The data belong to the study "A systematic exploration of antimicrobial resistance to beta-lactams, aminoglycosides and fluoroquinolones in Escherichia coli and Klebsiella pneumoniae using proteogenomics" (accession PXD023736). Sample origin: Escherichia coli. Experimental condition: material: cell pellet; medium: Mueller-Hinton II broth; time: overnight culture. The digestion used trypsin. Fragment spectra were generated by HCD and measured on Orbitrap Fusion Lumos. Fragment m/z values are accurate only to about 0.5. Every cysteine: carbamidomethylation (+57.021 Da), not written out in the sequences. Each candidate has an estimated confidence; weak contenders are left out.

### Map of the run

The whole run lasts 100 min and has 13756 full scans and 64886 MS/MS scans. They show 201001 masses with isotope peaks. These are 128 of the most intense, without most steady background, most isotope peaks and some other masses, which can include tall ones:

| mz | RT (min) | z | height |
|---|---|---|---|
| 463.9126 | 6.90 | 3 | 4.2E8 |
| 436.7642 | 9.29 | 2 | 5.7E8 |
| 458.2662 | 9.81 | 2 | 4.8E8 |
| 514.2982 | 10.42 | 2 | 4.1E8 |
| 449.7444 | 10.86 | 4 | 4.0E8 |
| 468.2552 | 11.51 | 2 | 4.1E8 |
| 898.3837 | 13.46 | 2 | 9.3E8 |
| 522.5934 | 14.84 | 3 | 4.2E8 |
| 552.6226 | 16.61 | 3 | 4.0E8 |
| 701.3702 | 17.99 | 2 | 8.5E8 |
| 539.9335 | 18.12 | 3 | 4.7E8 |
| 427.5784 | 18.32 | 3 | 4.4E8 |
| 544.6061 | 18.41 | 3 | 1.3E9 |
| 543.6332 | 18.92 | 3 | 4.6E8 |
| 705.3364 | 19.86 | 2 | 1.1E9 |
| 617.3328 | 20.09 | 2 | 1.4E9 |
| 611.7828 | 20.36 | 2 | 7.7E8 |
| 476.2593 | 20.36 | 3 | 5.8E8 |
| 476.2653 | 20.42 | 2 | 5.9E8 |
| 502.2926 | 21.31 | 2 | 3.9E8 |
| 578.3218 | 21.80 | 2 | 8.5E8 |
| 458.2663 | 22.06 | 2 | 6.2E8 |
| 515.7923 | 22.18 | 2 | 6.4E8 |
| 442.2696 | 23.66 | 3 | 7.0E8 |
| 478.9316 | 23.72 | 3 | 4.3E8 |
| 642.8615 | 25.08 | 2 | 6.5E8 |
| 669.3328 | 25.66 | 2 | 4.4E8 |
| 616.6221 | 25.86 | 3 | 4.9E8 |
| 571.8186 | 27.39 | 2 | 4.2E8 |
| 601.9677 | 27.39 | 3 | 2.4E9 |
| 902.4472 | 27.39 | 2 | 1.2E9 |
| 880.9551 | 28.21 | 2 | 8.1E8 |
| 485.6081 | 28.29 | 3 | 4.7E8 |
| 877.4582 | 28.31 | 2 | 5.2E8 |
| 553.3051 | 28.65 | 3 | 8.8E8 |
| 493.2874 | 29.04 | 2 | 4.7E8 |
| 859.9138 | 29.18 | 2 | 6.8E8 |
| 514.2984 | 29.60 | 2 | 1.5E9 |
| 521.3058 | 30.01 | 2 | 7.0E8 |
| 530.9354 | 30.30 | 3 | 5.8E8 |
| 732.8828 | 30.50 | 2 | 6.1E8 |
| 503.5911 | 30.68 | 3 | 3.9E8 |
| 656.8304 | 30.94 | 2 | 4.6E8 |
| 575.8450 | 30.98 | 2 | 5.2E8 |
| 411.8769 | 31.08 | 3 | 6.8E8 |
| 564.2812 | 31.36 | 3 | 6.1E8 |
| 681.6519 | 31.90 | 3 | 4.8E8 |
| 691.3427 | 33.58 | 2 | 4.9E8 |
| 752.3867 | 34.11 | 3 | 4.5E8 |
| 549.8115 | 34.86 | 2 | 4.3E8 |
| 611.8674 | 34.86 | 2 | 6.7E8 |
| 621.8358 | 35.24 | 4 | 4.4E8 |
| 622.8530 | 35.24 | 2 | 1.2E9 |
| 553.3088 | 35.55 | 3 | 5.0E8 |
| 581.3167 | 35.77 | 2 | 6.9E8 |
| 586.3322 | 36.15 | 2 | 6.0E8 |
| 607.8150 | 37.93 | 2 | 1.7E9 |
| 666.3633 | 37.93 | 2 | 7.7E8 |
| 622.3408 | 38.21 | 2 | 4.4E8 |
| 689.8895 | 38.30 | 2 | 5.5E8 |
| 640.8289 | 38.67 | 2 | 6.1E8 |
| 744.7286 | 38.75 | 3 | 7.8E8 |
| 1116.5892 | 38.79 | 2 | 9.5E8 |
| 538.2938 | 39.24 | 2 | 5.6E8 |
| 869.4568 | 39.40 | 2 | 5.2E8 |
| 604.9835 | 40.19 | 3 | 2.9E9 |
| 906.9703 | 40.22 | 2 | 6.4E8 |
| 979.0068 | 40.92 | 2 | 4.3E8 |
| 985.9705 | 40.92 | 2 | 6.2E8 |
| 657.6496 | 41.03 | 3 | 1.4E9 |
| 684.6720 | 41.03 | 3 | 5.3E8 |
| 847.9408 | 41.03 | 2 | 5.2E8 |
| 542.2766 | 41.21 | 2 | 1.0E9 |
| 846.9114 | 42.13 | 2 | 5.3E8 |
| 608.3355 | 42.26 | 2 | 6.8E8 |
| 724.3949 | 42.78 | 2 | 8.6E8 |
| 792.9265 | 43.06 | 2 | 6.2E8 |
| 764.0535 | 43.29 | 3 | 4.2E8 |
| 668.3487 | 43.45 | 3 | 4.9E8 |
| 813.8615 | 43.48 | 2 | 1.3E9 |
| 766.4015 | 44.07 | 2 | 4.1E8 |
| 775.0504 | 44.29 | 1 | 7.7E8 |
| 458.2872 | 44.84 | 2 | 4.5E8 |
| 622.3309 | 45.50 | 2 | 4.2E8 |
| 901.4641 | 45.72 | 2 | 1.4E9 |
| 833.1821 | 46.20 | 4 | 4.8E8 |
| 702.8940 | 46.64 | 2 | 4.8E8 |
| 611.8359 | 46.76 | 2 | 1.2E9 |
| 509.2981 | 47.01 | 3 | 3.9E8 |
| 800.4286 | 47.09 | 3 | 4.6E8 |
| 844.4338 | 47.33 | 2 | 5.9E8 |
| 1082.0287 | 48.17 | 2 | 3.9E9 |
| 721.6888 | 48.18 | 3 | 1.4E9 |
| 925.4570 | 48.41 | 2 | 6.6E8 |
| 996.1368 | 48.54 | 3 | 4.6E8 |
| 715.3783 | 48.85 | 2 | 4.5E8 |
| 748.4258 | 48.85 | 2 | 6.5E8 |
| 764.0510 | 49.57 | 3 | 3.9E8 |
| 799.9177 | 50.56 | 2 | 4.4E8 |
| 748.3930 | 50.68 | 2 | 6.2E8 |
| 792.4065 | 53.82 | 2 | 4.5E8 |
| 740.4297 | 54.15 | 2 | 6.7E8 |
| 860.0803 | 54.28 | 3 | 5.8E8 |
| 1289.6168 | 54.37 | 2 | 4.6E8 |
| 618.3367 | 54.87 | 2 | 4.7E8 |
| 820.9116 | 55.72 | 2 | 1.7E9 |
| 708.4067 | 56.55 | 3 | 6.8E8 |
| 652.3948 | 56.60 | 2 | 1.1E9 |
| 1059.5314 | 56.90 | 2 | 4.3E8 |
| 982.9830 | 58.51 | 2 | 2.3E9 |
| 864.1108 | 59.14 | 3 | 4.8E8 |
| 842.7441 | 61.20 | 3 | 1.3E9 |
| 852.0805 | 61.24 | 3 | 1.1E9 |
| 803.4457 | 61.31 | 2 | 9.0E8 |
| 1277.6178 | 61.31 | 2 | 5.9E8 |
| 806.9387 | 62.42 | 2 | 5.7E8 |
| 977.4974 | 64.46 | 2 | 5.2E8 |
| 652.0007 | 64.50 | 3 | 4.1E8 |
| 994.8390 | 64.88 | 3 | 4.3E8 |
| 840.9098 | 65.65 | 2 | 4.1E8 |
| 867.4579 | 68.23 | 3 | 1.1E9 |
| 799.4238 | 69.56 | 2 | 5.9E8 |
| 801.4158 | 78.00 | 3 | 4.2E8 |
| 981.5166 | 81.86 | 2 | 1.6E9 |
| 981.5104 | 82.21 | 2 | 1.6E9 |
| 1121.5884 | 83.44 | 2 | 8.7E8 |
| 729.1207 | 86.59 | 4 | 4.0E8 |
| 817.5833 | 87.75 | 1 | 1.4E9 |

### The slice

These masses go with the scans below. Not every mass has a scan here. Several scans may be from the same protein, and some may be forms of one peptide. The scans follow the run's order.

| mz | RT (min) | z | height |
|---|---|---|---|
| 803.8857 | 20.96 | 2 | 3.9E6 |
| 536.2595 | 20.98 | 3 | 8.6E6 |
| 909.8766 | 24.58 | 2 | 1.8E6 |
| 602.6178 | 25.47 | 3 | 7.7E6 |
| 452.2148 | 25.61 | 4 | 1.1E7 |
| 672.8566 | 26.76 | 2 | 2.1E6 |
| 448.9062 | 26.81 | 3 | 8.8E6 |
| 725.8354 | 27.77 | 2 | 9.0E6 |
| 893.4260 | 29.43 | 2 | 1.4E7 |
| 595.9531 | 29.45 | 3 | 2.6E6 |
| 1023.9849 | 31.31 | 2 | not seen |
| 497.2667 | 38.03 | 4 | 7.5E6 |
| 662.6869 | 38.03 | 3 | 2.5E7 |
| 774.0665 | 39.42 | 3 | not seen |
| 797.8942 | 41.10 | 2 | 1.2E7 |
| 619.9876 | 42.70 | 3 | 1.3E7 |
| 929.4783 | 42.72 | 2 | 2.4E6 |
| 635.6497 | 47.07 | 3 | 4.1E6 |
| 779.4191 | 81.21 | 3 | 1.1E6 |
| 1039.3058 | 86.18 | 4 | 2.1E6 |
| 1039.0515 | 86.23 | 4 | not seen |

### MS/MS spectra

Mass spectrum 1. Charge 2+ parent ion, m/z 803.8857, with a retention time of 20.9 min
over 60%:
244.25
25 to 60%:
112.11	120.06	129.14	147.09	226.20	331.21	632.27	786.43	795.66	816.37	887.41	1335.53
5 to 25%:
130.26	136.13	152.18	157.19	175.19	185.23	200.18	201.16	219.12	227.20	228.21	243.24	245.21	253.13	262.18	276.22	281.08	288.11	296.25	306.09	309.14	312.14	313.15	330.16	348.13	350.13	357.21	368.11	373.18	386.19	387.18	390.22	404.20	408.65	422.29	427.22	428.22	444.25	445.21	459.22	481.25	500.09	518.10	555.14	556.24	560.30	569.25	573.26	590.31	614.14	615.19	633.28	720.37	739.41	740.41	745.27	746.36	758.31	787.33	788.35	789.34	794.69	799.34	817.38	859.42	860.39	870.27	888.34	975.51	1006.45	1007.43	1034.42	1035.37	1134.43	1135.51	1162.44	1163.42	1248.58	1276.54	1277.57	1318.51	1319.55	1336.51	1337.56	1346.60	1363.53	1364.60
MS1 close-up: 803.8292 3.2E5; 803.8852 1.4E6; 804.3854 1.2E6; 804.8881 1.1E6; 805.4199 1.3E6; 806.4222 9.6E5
Proposed peptide: RAECDLAAFQNSPK
Match probability: 0.99
Peak assignments: 120.06 = imm F; 129.14 = a1 or y1-H2O; 147.09 = y1; 200.18 = a2; 226.20 = y2-H2O; 244.25 = y2; 313.15 = y3-H2O; 331.21 = y3; 357.21 = b3; 427.22 = y4-H2O; 428.22 = y4-NH3; 445.21 = y4; 500.09 = b4-NH3; 556.24 = y5-NH3; 573.26 = y5; 614.14 = b5-H2O; 615.19 = b5-NH3; 632.27 = b5; 633.28 = b5 isotope; 720.37 = y6; 745.27 = b6; 746.36 = b6 isotope; 799.34 = b7-NH3; 816.37 = b7; 817.38 = b7 isotope; 859.42 = a8; 870.27 = b8-NH3; 887.41 = b8; 888.34 = b8 isotope; 975.51 = y9; 1006.45 = a9; 1034.42 = b9; 1035.37 = b9 isotope; 1162.44 = b10; 1163.42 = b10 isotope; 1248.58 = a11; 1276.54 = b11; 1277.57 = b11 isotope; 1346.60 = b12-NH3; 1363.53 = b12; 1364.60 = b12 isotope

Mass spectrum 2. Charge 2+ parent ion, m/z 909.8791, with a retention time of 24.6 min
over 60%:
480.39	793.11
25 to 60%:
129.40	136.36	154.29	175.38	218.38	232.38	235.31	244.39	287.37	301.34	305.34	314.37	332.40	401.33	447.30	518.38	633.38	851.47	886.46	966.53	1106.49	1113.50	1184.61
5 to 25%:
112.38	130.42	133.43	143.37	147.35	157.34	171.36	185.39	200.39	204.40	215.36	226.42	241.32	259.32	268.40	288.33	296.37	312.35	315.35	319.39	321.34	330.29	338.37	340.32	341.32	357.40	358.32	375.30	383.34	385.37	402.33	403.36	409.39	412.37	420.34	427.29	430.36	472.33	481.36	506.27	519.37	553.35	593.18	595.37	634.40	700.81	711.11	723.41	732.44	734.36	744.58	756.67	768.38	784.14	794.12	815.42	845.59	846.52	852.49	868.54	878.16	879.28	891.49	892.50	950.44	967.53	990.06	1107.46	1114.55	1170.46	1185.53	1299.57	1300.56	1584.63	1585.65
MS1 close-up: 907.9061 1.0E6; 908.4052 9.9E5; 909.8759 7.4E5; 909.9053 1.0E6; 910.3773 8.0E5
Proposed peptide: ACCGSLGYAM(ox)VDADNAK
Match probability: 0.99
Peak assignments: 136.36 = imm Y; 147.35 = y1; 218.38 = y2; 232.38 = b2; 314.37 = y3-H2O; 332.40 = y3; 430.36 = y4-NH3; 447.30 = y4; 518.38 = y5; 519.37 = y5 isotope; 633.38 = y6; 634.40 = y6 isotope; 732.44 = y7; 851.47 = b8-H2O; 852.49 = b8-H2O isotope; 950.44 = y9; 1113.50 = y10; 1114.55 = y10 isotope; 1170.46 = y11; 1584.63 = b15-NH3; 1585.65 = b15-NH3 isotope

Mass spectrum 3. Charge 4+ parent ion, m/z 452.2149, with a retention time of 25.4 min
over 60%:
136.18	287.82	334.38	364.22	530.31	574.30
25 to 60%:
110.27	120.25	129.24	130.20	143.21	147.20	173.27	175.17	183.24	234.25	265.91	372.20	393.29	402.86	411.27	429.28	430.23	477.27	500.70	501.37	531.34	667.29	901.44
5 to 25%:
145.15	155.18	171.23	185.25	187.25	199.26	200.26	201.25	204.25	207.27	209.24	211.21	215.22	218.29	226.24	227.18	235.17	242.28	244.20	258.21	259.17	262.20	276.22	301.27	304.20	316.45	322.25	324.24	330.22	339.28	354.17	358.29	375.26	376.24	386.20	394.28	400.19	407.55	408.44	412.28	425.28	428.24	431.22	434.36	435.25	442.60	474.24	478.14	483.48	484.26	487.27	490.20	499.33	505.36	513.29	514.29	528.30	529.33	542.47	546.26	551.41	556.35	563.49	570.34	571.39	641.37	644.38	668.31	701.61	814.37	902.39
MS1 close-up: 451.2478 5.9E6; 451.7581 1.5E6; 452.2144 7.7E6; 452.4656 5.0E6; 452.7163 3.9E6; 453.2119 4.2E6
Proposed peptide: SGLQDGM(ox)TVSFHHAFR
Match probability: 0.99
Peak assignments: 110.27 = imm H; 120.25 = imm F; 145.15 = b2; 175.17 = y1; 258.21 = b3; 265.91 = y4++; 304.20 = y2-H2O; 322.25 = y2; 334.38 = y8+++ or y5++; 375.26 = y3-H2O; 386.20 = b4; 393.29 = y3; 394.28 = y3 isotope; 484.26 = b5-NH3; 500.70 = y8++; 513.29 = y4-NH3; 530.31 = y4; 531.34 = y4 isotope; 551.41 = y9++; 570.34 = b11++; 667.29 = y5; 668.31 = y5 isotope; 814.37 = y6; 901.44 = y7; 902.39 = y7 isotope

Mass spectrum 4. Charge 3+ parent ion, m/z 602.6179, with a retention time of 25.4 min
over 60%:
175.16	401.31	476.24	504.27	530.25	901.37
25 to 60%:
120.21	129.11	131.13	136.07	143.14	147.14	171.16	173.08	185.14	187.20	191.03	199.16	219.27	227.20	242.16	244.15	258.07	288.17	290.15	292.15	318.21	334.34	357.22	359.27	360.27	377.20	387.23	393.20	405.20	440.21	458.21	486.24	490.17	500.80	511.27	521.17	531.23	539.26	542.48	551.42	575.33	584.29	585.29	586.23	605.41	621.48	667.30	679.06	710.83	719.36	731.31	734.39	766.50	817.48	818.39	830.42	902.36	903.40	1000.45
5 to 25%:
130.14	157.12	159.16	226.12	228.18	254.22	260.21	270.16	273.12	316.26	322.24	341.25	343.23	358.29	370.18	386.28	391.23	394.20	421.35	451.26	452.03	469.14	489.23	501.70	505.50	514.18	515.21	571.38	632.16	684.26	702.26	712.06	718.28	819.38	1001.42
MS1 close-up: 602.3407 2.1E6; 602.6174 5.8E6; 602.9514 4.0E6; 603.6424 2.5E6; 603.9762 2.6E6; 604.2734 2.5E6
Same neutral mass as scan 3, at another charge and at about the same time. Recurring here: that scan's y1, y2, y3, y4, y5, y7, y8++ and y9++.
Proposed peptide: SGLQDGM(ox)TVSFHHAFR
Match probability: 0.99
Peak assignments: 157.12 = y1-H2O; 175.16 = y1; 258.07 = b3; 322.24 = y2; 334.34 = y8+++ or y5++; 386.28 = b4; 393.20 = y3; 451.26 = y7++; 500.80 = y8++; 530.25 = y4; 531.23 = y4 isotope; 551.42 = y9++; 667.30 = y5; 710.83 = y12++; 901.37 = y7; 902.36 = y7 isotope; 1000.45 = y8; 1001.42 = y8 isotope

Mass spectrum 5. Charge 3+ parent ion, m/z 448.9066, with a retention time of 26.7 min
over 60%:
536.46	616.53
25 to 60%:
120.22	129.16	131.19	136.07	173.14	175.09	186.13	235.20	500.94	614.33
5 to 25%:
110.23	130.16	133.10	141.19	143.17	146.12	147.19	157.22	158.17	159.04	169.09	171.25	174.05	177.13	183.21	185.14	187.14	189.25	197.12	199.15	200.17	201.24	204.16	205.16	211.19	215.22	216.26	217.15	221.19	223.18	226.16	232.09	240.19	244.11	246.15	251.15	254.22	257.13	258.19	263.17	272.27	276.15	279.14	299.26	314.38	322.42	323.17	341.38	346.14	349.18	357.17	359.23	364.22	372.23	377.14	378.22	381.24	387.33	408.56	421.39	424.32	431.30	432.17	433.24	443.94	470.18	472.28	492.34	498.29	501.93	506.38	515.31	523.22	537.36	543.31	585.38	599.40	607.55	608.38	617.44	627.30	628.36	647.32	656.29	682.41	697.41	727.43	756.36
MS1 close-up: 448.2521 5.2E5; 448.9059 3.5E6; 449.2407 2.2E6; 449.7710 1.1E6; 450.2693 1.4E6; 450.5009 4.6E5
Proposed peptide: LCANLEEAIRR
Match probability: 0.99
Peak assignments: 175.09 = y1; 246.15 = a2; 387.33 = y6++; 443.94 = y7++; 500.94 = y8++; 515.31 = y4; 536.46 = y9++; 616.53 = y10++

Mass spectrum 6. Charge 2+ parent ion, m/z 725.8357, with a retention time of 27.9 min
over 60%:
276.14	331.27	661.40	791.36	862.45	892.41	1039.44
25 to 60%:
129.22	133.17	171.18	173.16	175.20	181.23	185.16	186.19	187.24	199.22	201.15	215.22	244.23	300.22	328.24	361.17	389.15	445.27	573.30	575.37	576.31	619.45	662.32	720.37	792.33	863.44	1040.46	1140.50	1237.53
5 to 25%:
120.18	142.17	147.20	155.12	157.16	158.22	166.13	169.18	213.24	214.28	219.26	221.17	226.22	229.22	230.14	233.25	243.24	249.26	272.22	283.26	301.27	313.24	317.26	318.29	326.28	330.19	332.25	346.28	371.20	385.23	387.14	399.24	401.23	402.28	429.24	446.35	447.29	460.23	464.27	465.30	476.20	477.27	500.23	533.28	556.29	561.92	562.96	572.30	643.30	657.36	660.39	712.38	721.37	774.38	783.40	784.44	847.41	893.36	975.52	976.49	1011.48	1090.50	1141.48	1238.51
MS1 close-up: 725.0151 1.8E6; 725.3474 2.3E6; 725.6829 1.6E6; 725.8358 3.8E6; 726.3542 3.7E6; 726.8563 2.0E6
Compared with scan 1, the neutral mass is about 156.10 Da lighter. Recurring here: that scan's y1, y2, y3, y4, y5, y6 and y9. Shifted by that mass: that scan's b3 to 201.15 (b2 here), b5 to 476.20 (b4 here), b7 to 660.39 (b6 here).
Proposed peptide: AECDLAAFQNSPK
Match probability: 0.99
Peak assignments: 120.18 = imm F; 129.22 = y1-H2O; 147.20 = y1; 173.16 = a2; 201.15 = b2; 226.22 = y2-H2O; 244.23 = y2; 313.24 = y3-H2O; 331.27 = y3; 361.17 = b3; 445.27 = y4; 476.20 = b4; 556.29 = y5-NH3; 573.30 = y5; 660.39 = b6; 720.37 = y6; 721.37 = y6 isotope; 774.38 = y7-NH3; 791.36 = y7; 792.33 = y7 isotope; 862.45 = y8; 863.44 = y8 isotope; 975.52 = y9; 976.49 = y9 isotope; 1090.50 = y10

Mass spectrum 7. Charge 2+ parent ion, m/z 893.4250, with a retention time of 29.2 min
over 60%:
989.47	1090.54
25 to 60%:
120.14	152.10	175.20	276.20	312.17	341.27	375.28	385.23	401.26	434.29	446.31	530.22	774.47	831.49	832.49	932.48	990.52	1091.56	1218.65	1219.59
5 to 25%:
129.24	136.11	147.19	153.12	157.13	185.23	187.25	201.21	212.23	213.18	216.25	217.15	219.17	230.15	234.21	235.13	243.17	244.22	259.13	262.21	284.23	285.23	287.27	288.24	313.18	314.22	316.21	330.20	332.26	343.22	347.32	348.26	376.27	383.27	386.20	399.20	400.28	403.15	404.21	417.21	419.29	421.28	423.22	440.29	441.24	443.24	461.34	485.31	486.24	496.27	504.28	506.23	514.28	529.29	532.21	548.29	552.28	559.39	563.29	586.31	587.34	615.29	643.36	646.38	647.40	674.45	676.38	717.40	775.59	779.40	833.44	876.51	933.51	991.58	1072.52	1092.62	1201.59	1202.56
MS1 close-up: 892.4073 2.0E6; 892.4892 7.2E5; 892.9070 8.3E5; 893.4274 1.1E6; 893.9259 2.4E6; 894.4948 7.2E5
Proposed peptide: EGFSM(ox)QTGTGGASLAVTR
Match probability: 0.99
Peak assignments: 120.14 = imm F; 157.13 = y1-H2O; 175.20 = y1; 259.13 = y2-NH3; 276.20 = y2; 316.21 = b3-H2O; 375.28 = y3; 376.27 = y3 isotope; 403.15 = b4-H2O; 421.28 = b4; 446.31 = y4; 559.39 = y5; 646.38 = y6; 647.40 = y6 isotope; 717.40 = y7; 774.47 = y8; 775.59 = y8 isotope; 779.40 = b7-H2O; 831.49 = y9; 832.49 = y9 isotope; 932.48 = y10; 933.51 = y10 isotope; 989.47 = y11; 990.52 = y11 isotope; 1090.54 = y12; 1091.56 = y12 isotope; 1218.65 = y13; 1219.59 = y13 isotope

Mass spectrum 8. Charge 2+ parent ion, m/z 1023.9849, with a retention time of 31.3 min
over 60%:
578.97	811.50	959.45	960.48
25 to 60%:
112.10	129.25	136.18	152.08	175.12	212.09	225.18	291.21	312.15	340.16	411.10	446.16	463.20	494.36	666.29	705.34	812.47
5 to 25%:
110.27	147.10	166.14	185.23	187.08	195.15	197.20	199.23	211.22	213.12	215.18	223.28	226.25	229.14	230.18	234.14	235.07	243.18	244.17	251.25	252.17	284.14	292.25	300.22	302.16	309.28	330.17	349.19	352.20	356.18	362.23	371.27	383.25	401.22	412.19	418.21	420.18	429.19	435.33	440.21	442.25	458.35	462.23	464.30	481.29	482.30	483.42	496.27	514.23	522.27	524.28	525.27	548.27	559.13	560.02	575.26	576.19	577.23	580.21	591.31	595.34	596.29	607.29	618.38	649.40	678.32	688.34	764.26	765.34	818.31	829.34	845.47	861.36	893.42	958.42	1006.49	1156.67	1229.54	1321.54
Proposed peptide: NPNHIEISANQYANW(kyn)GSK
Match probability: 0.90
Peak assignments: 136.18 = imm Y; 147.10 = y1; 195.15 = b2-NH3; 212.09 = b2; 234.14 = y2; 291.21 = y3; 446.16 = b4-NH3; 463.20 = b4; 481.29 = y4; 548.27 = a5; 577.23 = y5-H2O; 595.34 = y5; 666.29 = y6; 688.34 = b6-NH3; 705.34 = b6; 818.31 = b7; 829.34 = y7; 959.45 = b9-NH3; 1229.54 = y11

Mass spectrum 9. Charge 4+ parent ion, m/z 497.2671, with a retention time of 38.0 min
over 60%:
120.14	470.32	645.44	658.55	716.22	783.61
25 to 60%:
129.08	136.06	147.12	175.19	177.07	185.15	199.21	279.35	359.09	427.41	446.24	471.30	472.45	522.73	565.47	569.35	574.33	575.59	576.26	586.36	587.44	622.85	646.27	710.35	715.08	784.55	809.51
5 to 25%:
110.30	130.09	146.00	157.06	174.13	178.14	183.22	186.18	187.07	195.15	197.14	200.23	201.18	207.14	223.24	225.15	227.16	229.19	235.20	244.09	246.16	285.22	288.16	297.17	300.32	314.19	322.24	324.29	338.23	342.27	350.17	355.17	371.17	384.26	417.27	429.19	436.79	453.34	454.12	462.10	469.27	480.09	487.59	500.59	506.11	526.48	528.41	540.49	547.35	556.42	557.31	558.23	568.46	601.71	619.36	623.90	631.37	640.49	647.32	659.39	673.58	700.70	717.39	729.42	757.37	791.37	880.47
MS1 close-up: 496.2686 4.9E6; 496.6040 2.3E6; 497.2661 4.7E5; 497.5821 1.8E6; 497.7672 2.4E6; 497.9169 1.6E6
Proposed peptide: KLLDVQSFDSHAAQSLAR
Match probability: 0.99
Peak assignments: 120.14 = imm F; 175.19 = y1; 246.16 = y2; 355.17 = b3; 359.09 = y3; 427.41 = y8++; 446.24 = y4; 470.32 = b4; 471.30 = b4 isotope; 528.41 = y10++; 569.35 = b5; 574.33 = y5; 601.71 = y11++; 645.44 = y6 or y12++; 716.22 = y7; 717.39 = y7 isotope

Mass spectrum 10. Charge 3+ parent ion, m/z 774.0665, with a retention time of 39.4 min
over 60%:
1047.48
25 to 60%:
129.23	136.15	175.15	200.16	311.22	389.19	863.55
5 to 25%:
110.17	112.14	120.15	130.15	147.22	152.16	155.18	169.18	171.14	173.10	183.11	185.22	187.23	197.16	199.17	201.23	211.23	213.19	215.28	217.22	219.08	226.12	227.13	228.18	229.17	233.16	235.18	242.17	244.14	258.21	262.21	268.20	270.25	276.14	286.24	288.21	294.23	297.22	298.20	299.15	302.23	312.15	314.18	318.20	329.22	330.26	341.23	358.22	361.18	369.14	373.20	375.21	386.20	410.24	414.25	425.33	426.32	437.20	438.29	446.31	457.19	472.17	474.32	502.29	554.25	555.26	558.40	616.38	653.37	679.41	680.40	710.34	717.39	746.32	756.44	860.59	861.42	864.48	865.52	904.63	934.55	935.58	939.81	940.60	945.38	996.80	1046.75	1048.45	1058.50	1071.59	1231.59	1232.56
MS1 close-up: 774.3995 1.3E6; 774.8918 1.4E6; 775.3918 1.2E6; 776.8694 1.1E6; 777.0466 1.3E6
Proposed peptide: NLTLASSSLSDCHAPLVEHIR
Match probability: 0.90
Peak assignments: 110.17 = imm H; 175.15 = y1; 200.16 = a2; 211.23 = b2-NH3; 213.19 = y3++; 228.18 = b2; 270.25 = y2-H2O; 288.21 = y2; 311.22 = b3-H2O; 329.22 = b3; 414.25 = a4; 425.33 = y3; 554.25 = y4; 616.38 = y10++ or b12-H2O++; 653.37 = y5; 717.39 = y12++; 756.44 = b8-H2O; 863.55 = y7; 864.48 = y7 isotope; 904.63 = y16++; 934.55 = y8; 935.58 = y8 isotope; 996.80 = y18++; 1047.48 = y19++; 1071.59 = y9; 1231.59 = y10 or b12-H2O

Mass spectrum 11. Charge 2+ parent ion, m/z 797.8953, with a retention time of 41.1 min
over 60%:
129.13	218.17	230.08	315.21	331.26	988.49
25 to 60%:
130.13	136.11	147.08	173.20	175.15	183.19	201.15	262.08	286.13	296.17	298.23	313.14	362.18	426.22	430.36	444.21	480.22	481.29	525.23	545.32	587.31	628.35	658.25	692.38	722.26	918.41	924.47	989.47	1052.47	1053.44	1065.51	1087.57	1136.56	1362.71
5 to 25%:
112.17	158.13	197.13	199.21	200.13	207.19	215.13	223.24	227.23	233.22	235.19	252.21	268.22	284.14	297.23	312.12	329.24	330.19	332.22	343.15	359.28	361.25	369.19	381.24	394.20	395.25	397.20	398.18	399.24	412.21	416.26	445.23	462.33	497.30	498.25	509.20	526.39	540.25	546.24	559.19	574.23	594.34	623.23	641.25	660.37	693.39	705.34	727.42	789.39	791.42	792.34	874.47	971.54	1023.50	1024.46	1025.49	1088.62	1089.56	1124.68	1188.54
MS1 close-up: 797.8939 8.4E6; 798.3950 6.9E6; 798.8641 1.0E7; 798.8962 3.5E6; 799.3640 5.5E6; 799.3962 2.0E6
Proposed peptide: GGDLTVNM(ox)VM(ox)DVIAK
Match probability: 0.99
Peak assignments: 129.13 = y1-H2O; 147.08 = y1; 201.15 = y2-NH3; 218.17 = y2; 230.08 = b3; 313.14 = y3-H2O; 315.21 = a4; 331.26 = y3; 343.15 = b4; 416.26 = a5; 426.22 = b5-H2O; 430.36 = y4; 444.21 = b5; 525.23 = b6-H2O; 545.32 = y5; 692.38 = y6; 693.39 = y6 isotope; 791.42 = y7; 1052.47 = y9

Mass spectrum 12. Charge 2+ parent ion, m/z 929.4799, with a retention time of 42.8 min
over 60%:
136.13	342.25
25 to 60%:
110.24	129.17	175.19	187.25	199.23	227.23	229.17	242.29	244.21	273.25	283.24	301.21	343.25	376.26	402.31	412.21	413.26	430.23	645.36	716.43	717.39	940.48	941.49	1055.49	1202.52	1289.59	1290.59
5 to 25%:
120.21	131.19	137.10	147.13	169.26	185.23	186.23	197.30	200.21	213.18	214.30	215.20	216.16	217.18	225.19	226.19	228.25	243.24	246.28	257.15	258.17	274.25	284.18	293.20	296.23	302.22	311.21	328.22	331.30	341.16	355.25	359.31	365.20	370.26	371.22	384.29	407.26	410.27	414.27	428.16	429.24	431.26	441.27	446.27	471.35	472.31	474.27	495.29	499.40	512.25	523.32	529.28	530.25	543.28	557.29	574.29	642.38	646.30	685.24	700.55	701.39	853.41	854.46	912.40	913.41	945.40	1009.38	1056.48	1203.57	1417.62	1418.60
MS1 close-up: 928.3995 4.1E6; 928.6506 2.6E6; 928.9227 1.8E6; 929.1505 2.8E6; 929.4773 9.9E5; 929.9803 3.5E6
Against scan 9, the neutral mass is about 128.09 Da lighter. The peaks in common include that scan's y1, y2, y3, y4, y5 and y7. Moved by the same mass: that scan's b3 to 227.23 (b2 here), b4 to 342.25 (b3 here), b5 to 441.27 (b4 here).
Proposed peptide: LLDVQSFDSHAAQSLAR
Match probability: 0.99
Peak assignments: 110.24 = imm H; 120.21 = imm F; 175.19 = y1; 199.23 = a2; 227.23 = b2; 229.17 = y2-NH3; 246.28 = y2; 342.25 = b3; 359.31 = y3; 429.24 = y4-NH3; 441.27 = b4; 446.27 = y4; 557.29 = y5-NH3; 574.29 = y5; 645.36 = y6; 646.30 = y6 isotope; 716.43 = y7; 853.41 = y8; 854.46 = y8 isotope; 940.48 = y9; 941.49 = y9 isotope; 1055.49 = y10; 1056.48 = y10 isotope; 1202.52 = y11; 1203.57 = y11 isotope; 1289.59 = y12; 1290.59 = y12 isotope; 1417.62 = y13; 1418.60 = y13 isotope

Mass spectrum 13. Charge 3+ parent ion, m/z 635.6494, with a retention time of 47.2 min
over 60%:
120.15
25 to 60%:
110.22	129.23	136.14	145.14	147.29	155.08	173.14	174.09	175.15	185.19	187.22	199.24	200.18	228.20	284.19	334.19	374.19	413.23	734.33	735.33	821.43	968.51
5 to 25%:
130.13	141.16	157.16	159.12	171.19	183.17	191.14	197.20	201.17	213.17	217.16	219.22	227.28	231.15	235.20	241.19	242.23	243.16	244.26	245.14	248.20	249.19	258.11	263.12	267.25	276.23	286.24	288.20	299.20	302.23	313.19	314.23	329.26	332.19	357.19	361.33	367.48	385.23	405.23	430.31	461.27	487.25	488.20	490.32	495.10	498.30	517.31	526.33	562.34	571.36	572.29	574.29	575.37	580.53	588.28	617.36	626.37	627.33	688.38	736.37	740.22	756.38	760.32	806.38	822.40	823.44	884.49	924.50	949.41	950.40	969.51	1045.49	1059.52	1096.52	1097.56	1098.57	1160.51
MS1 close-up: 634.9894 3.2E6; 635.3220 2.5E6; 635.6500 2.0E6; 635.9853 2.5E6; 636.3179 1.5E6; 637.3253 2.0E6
Proposed peptide: ADFALGGITATM(ox)VDLHEK
Match probability: 0.99
Peak assignments: 110.22 = imm H; 120.15 = imm F; 129.23 = y1-H2O; 147.29 = y1; 159.12 = a2; 187.22 = b2; 276.23 = y2; 334.19 = b3; 405.23 = b4; 413.23 = y3; 526.33 = y4; 575.37 = b6; 1059.52 = y9; 1160.51 = y10

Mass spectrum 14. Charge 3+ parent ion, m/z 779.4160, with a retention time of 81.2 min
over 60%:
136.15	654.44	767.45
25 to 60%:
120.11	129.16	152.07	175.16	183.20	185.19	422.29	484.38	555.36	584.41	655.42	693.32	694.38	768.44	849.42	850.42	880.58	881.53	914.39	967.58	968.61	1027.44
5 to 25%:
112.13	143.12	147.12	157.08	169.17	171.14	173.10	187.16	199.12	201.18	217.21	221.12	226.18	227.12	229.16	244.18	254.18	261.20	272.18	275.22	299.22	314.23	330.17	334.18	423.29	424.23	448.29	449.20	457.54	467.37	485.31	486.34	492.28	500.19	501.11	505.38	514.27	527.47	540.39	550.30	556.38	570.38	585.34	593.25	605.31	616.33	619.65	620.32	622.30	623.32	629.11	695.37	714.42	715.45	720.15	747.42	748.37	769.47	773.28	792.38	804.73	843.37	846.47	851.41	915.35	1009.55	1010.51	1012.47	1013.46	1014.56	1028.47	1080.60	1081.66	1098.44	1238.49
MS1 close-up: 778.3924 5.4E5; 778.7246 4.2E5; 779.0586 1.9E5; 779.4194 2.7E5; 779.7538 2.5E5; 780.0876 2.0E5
Proposed peptide: GASGGHCDTAIASALSIIVAPLVR
Match probability: 0.99
Peak assignments: 129.16 = b2; 157.08 = y1-H2O; 175.16 = y1; 314.23 = b7++; 330.17 = b5; 422.29 = b9++; 449.20 = b6-H2O; 484.38 = y4; 485.31 = y4 isotope; 514.27 = b11++; 555.36 = y5; 556.38 = y5 isotope; 584.41 = b13-H2O++; 593.25 = b13++; 654.44 = y6; 747.42 = y15++; 767.45 = y7; 768.44 = y7 isotope; 843.37 = b9; 880.58 = y8; 881.53 = y8 isotope; 914.39 = b10; 915.35 = b10 isotope; 967.58 = y9; 968.61 = y9 isotope; 1027.44 = b11; 1028.47 = b11 isotope; 1098.44 = b12; 1238.49 = b14-H2O

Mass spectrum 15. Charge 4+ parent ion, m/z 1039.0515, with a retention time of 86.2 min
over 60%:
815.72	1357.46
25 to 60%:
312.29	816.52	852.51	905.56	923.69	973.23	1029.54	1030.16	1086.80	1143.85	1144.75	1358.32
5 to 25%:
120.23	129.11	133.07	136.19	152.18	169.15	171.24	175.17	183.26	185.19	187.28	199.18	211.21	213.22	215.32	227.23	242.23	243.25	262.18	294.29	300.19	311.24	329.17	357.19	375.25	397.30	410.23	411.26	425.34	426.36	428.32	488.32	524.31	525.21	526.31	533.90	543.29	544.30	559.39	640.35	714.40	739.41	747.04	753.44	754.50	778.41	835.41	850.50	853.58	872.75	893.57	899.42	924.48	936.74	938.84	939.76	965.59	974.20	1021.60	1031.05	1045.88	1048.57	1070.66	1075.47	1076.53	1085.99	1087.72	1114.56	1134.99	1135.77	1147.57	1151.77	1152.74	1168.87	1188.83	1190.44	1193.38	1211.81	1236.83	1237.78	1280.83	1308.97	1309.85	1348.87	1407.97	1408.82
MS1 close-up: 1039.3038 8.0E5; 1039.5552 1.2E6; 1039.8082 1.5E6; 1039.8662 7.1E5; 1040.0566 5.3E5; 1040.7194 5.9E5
Proposed peptide: IPTLVDNVLTCITPGSSVDILVTDHGIAVNPARPELAER
Match probability: 0.99
Peak assignments: 175.17 = y1; 183.26 = a2; 211.21 = b2; 294.29 = b3-H2O; 312.29 = b3; 357.19 = y3-H2O; 375.25 = y3; 425.34 = b4; 488.32 = y4; 524.31 = b5; 714.40 = y6; 753.44 = b7; 815.72 = y15++; 852.51 = b8; 853.58 = b8 isotope; 905.56 = y26+++; 923.69 = y17++; 965.59 = b9; 973.23 = y18++; 1029.54 = y19++; 1048.57 = b20++ or b10-H2O; 1143.85 = y21++; 1193.38 = y22++; 1236.83 = y23++; 1308.97 = y25++; 1357.46 = y26++

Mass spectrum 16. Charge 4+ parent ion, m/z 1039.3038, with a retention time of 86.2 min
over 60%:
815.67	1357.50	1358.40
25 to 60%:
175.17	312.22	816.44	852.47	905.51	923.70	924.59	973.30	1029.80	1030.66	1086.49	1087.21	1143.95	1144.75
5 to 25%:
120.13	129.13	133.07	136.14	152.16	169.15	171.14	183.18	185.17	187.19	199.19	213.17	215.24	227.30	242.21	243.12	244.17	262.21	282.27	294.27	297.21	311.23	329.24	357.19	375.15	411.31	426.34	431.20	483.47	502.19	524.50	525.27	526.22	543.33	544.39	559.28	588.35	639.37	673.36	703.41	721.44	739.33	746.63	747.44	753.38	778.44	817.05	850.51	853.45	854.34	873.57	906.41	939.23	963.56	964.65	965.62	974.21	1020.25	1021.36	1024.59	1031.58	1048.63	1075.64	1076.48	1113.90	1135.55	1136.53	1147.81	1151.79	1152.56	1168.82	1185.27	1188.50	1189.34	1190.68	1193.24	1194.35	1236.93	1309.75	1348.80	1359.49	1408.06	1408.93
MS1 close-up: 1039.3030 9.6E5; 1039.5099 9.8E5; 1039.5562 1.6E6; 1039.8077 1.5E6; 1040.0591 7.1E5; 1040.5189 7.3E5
Proposed peptide: IPTLVDNVLTCITPGSSVDILVTDHGIAVN(deam)PARPELAER
Match probability: 0.45
Other candidates: IPTLVDNVLTCITPGSSVDILVTDHGIAVNPARPELAER selected as M+1 (0.25)
Peak assignments (best match): 175.17 = y1; 183.18 = a2; 294.27 = b3-H2O; 312.22 = b3; 357.19 = y3-H2O; 375.15 = y3; 524.50 = b5; 639.37 = b6; 753.38 = b7; 852.47 = b8; 853.45 = b8 isotope; 905.51 = y26+++; 1048.63 = b20++ or b10-H2O; 1357.50 = y26++

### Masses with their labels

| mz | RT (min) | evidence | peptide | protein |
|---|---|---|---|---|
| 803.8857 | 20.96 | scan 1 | RAECDLAAFQNSPK | citF |
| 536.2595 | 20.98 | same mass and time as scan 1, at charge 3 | RAECDLAAFQNSPK | citF |
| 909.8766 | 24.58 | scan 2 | ACCGSLGYAM(ox)VDADNAK | a variant or close relative of citF |
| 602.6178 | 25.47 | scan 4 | SGLQDGM(ox)TVSFHHAFR | citF |
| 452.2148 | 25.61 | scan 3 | SGLQDGM(ox)TVSFHHAFR | citF |
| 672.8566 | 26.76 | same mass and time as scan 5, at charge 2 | LCANLEEAIRR | citF |
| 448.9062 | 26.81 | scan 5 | LCANLEEAIRR | citF |
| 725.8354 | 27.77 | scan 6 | AECDLAAFQNSPK | citF |
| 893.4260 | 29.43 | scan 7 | EGFSM(ox)QTGTGGASLAVTR | citF |
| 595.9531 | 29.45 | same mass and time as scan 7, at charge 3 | EGFSM(ox)QTGTGGASLAVTR | citF |
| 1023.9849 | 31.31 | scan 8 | NPNHIEISANQYANW(kyn)GSK | citF |
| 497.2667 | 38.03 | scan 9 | KLLDVQSFDSHAAQSLAR | citF |
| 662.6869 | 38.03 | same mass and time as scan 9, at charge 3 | KLLDVQSFDSHAAQSLAR | citF |
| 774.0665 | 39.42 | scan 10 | NLTLASSSLSDCHAPLVEHIR | citF |
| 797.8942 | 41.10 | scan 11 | GGDLTVNM(ox)VM(ox)DVIAK | citF |
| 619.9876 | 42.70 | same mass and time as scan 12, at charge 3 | LLDVQSFDSHAAQSLAR | citF |
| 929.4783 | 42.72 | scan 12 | LLDVQSFDSHAAQSLAR | citF |
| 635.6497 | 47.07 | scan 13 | ADFALGGITATM(ox)VDLHEK | citF |
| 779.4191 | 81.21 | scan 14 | GASGGHCDTAIASALSIIVAPLVR | citF |
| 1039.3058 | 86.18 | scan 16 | IPTLVDNVLTCITPGSSVDILVTDHGIAVN(deam)PARPELAER (only a guess) | citF, if the peptide is right |
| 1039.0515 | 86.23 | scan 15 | IPTLVDNVLTCITPGSSVDILVTDHGIAVNPARPELAER | citF |

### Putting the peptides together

- Scans 1, 2, 3, 4, 5, 6, 7, 8, 9, 10, 11, 12, 13, 14 and 15: 14 peptides of Citrate lyase alpha chain (citF, P75726) or of its close relatives. Scan 16 may belong here too.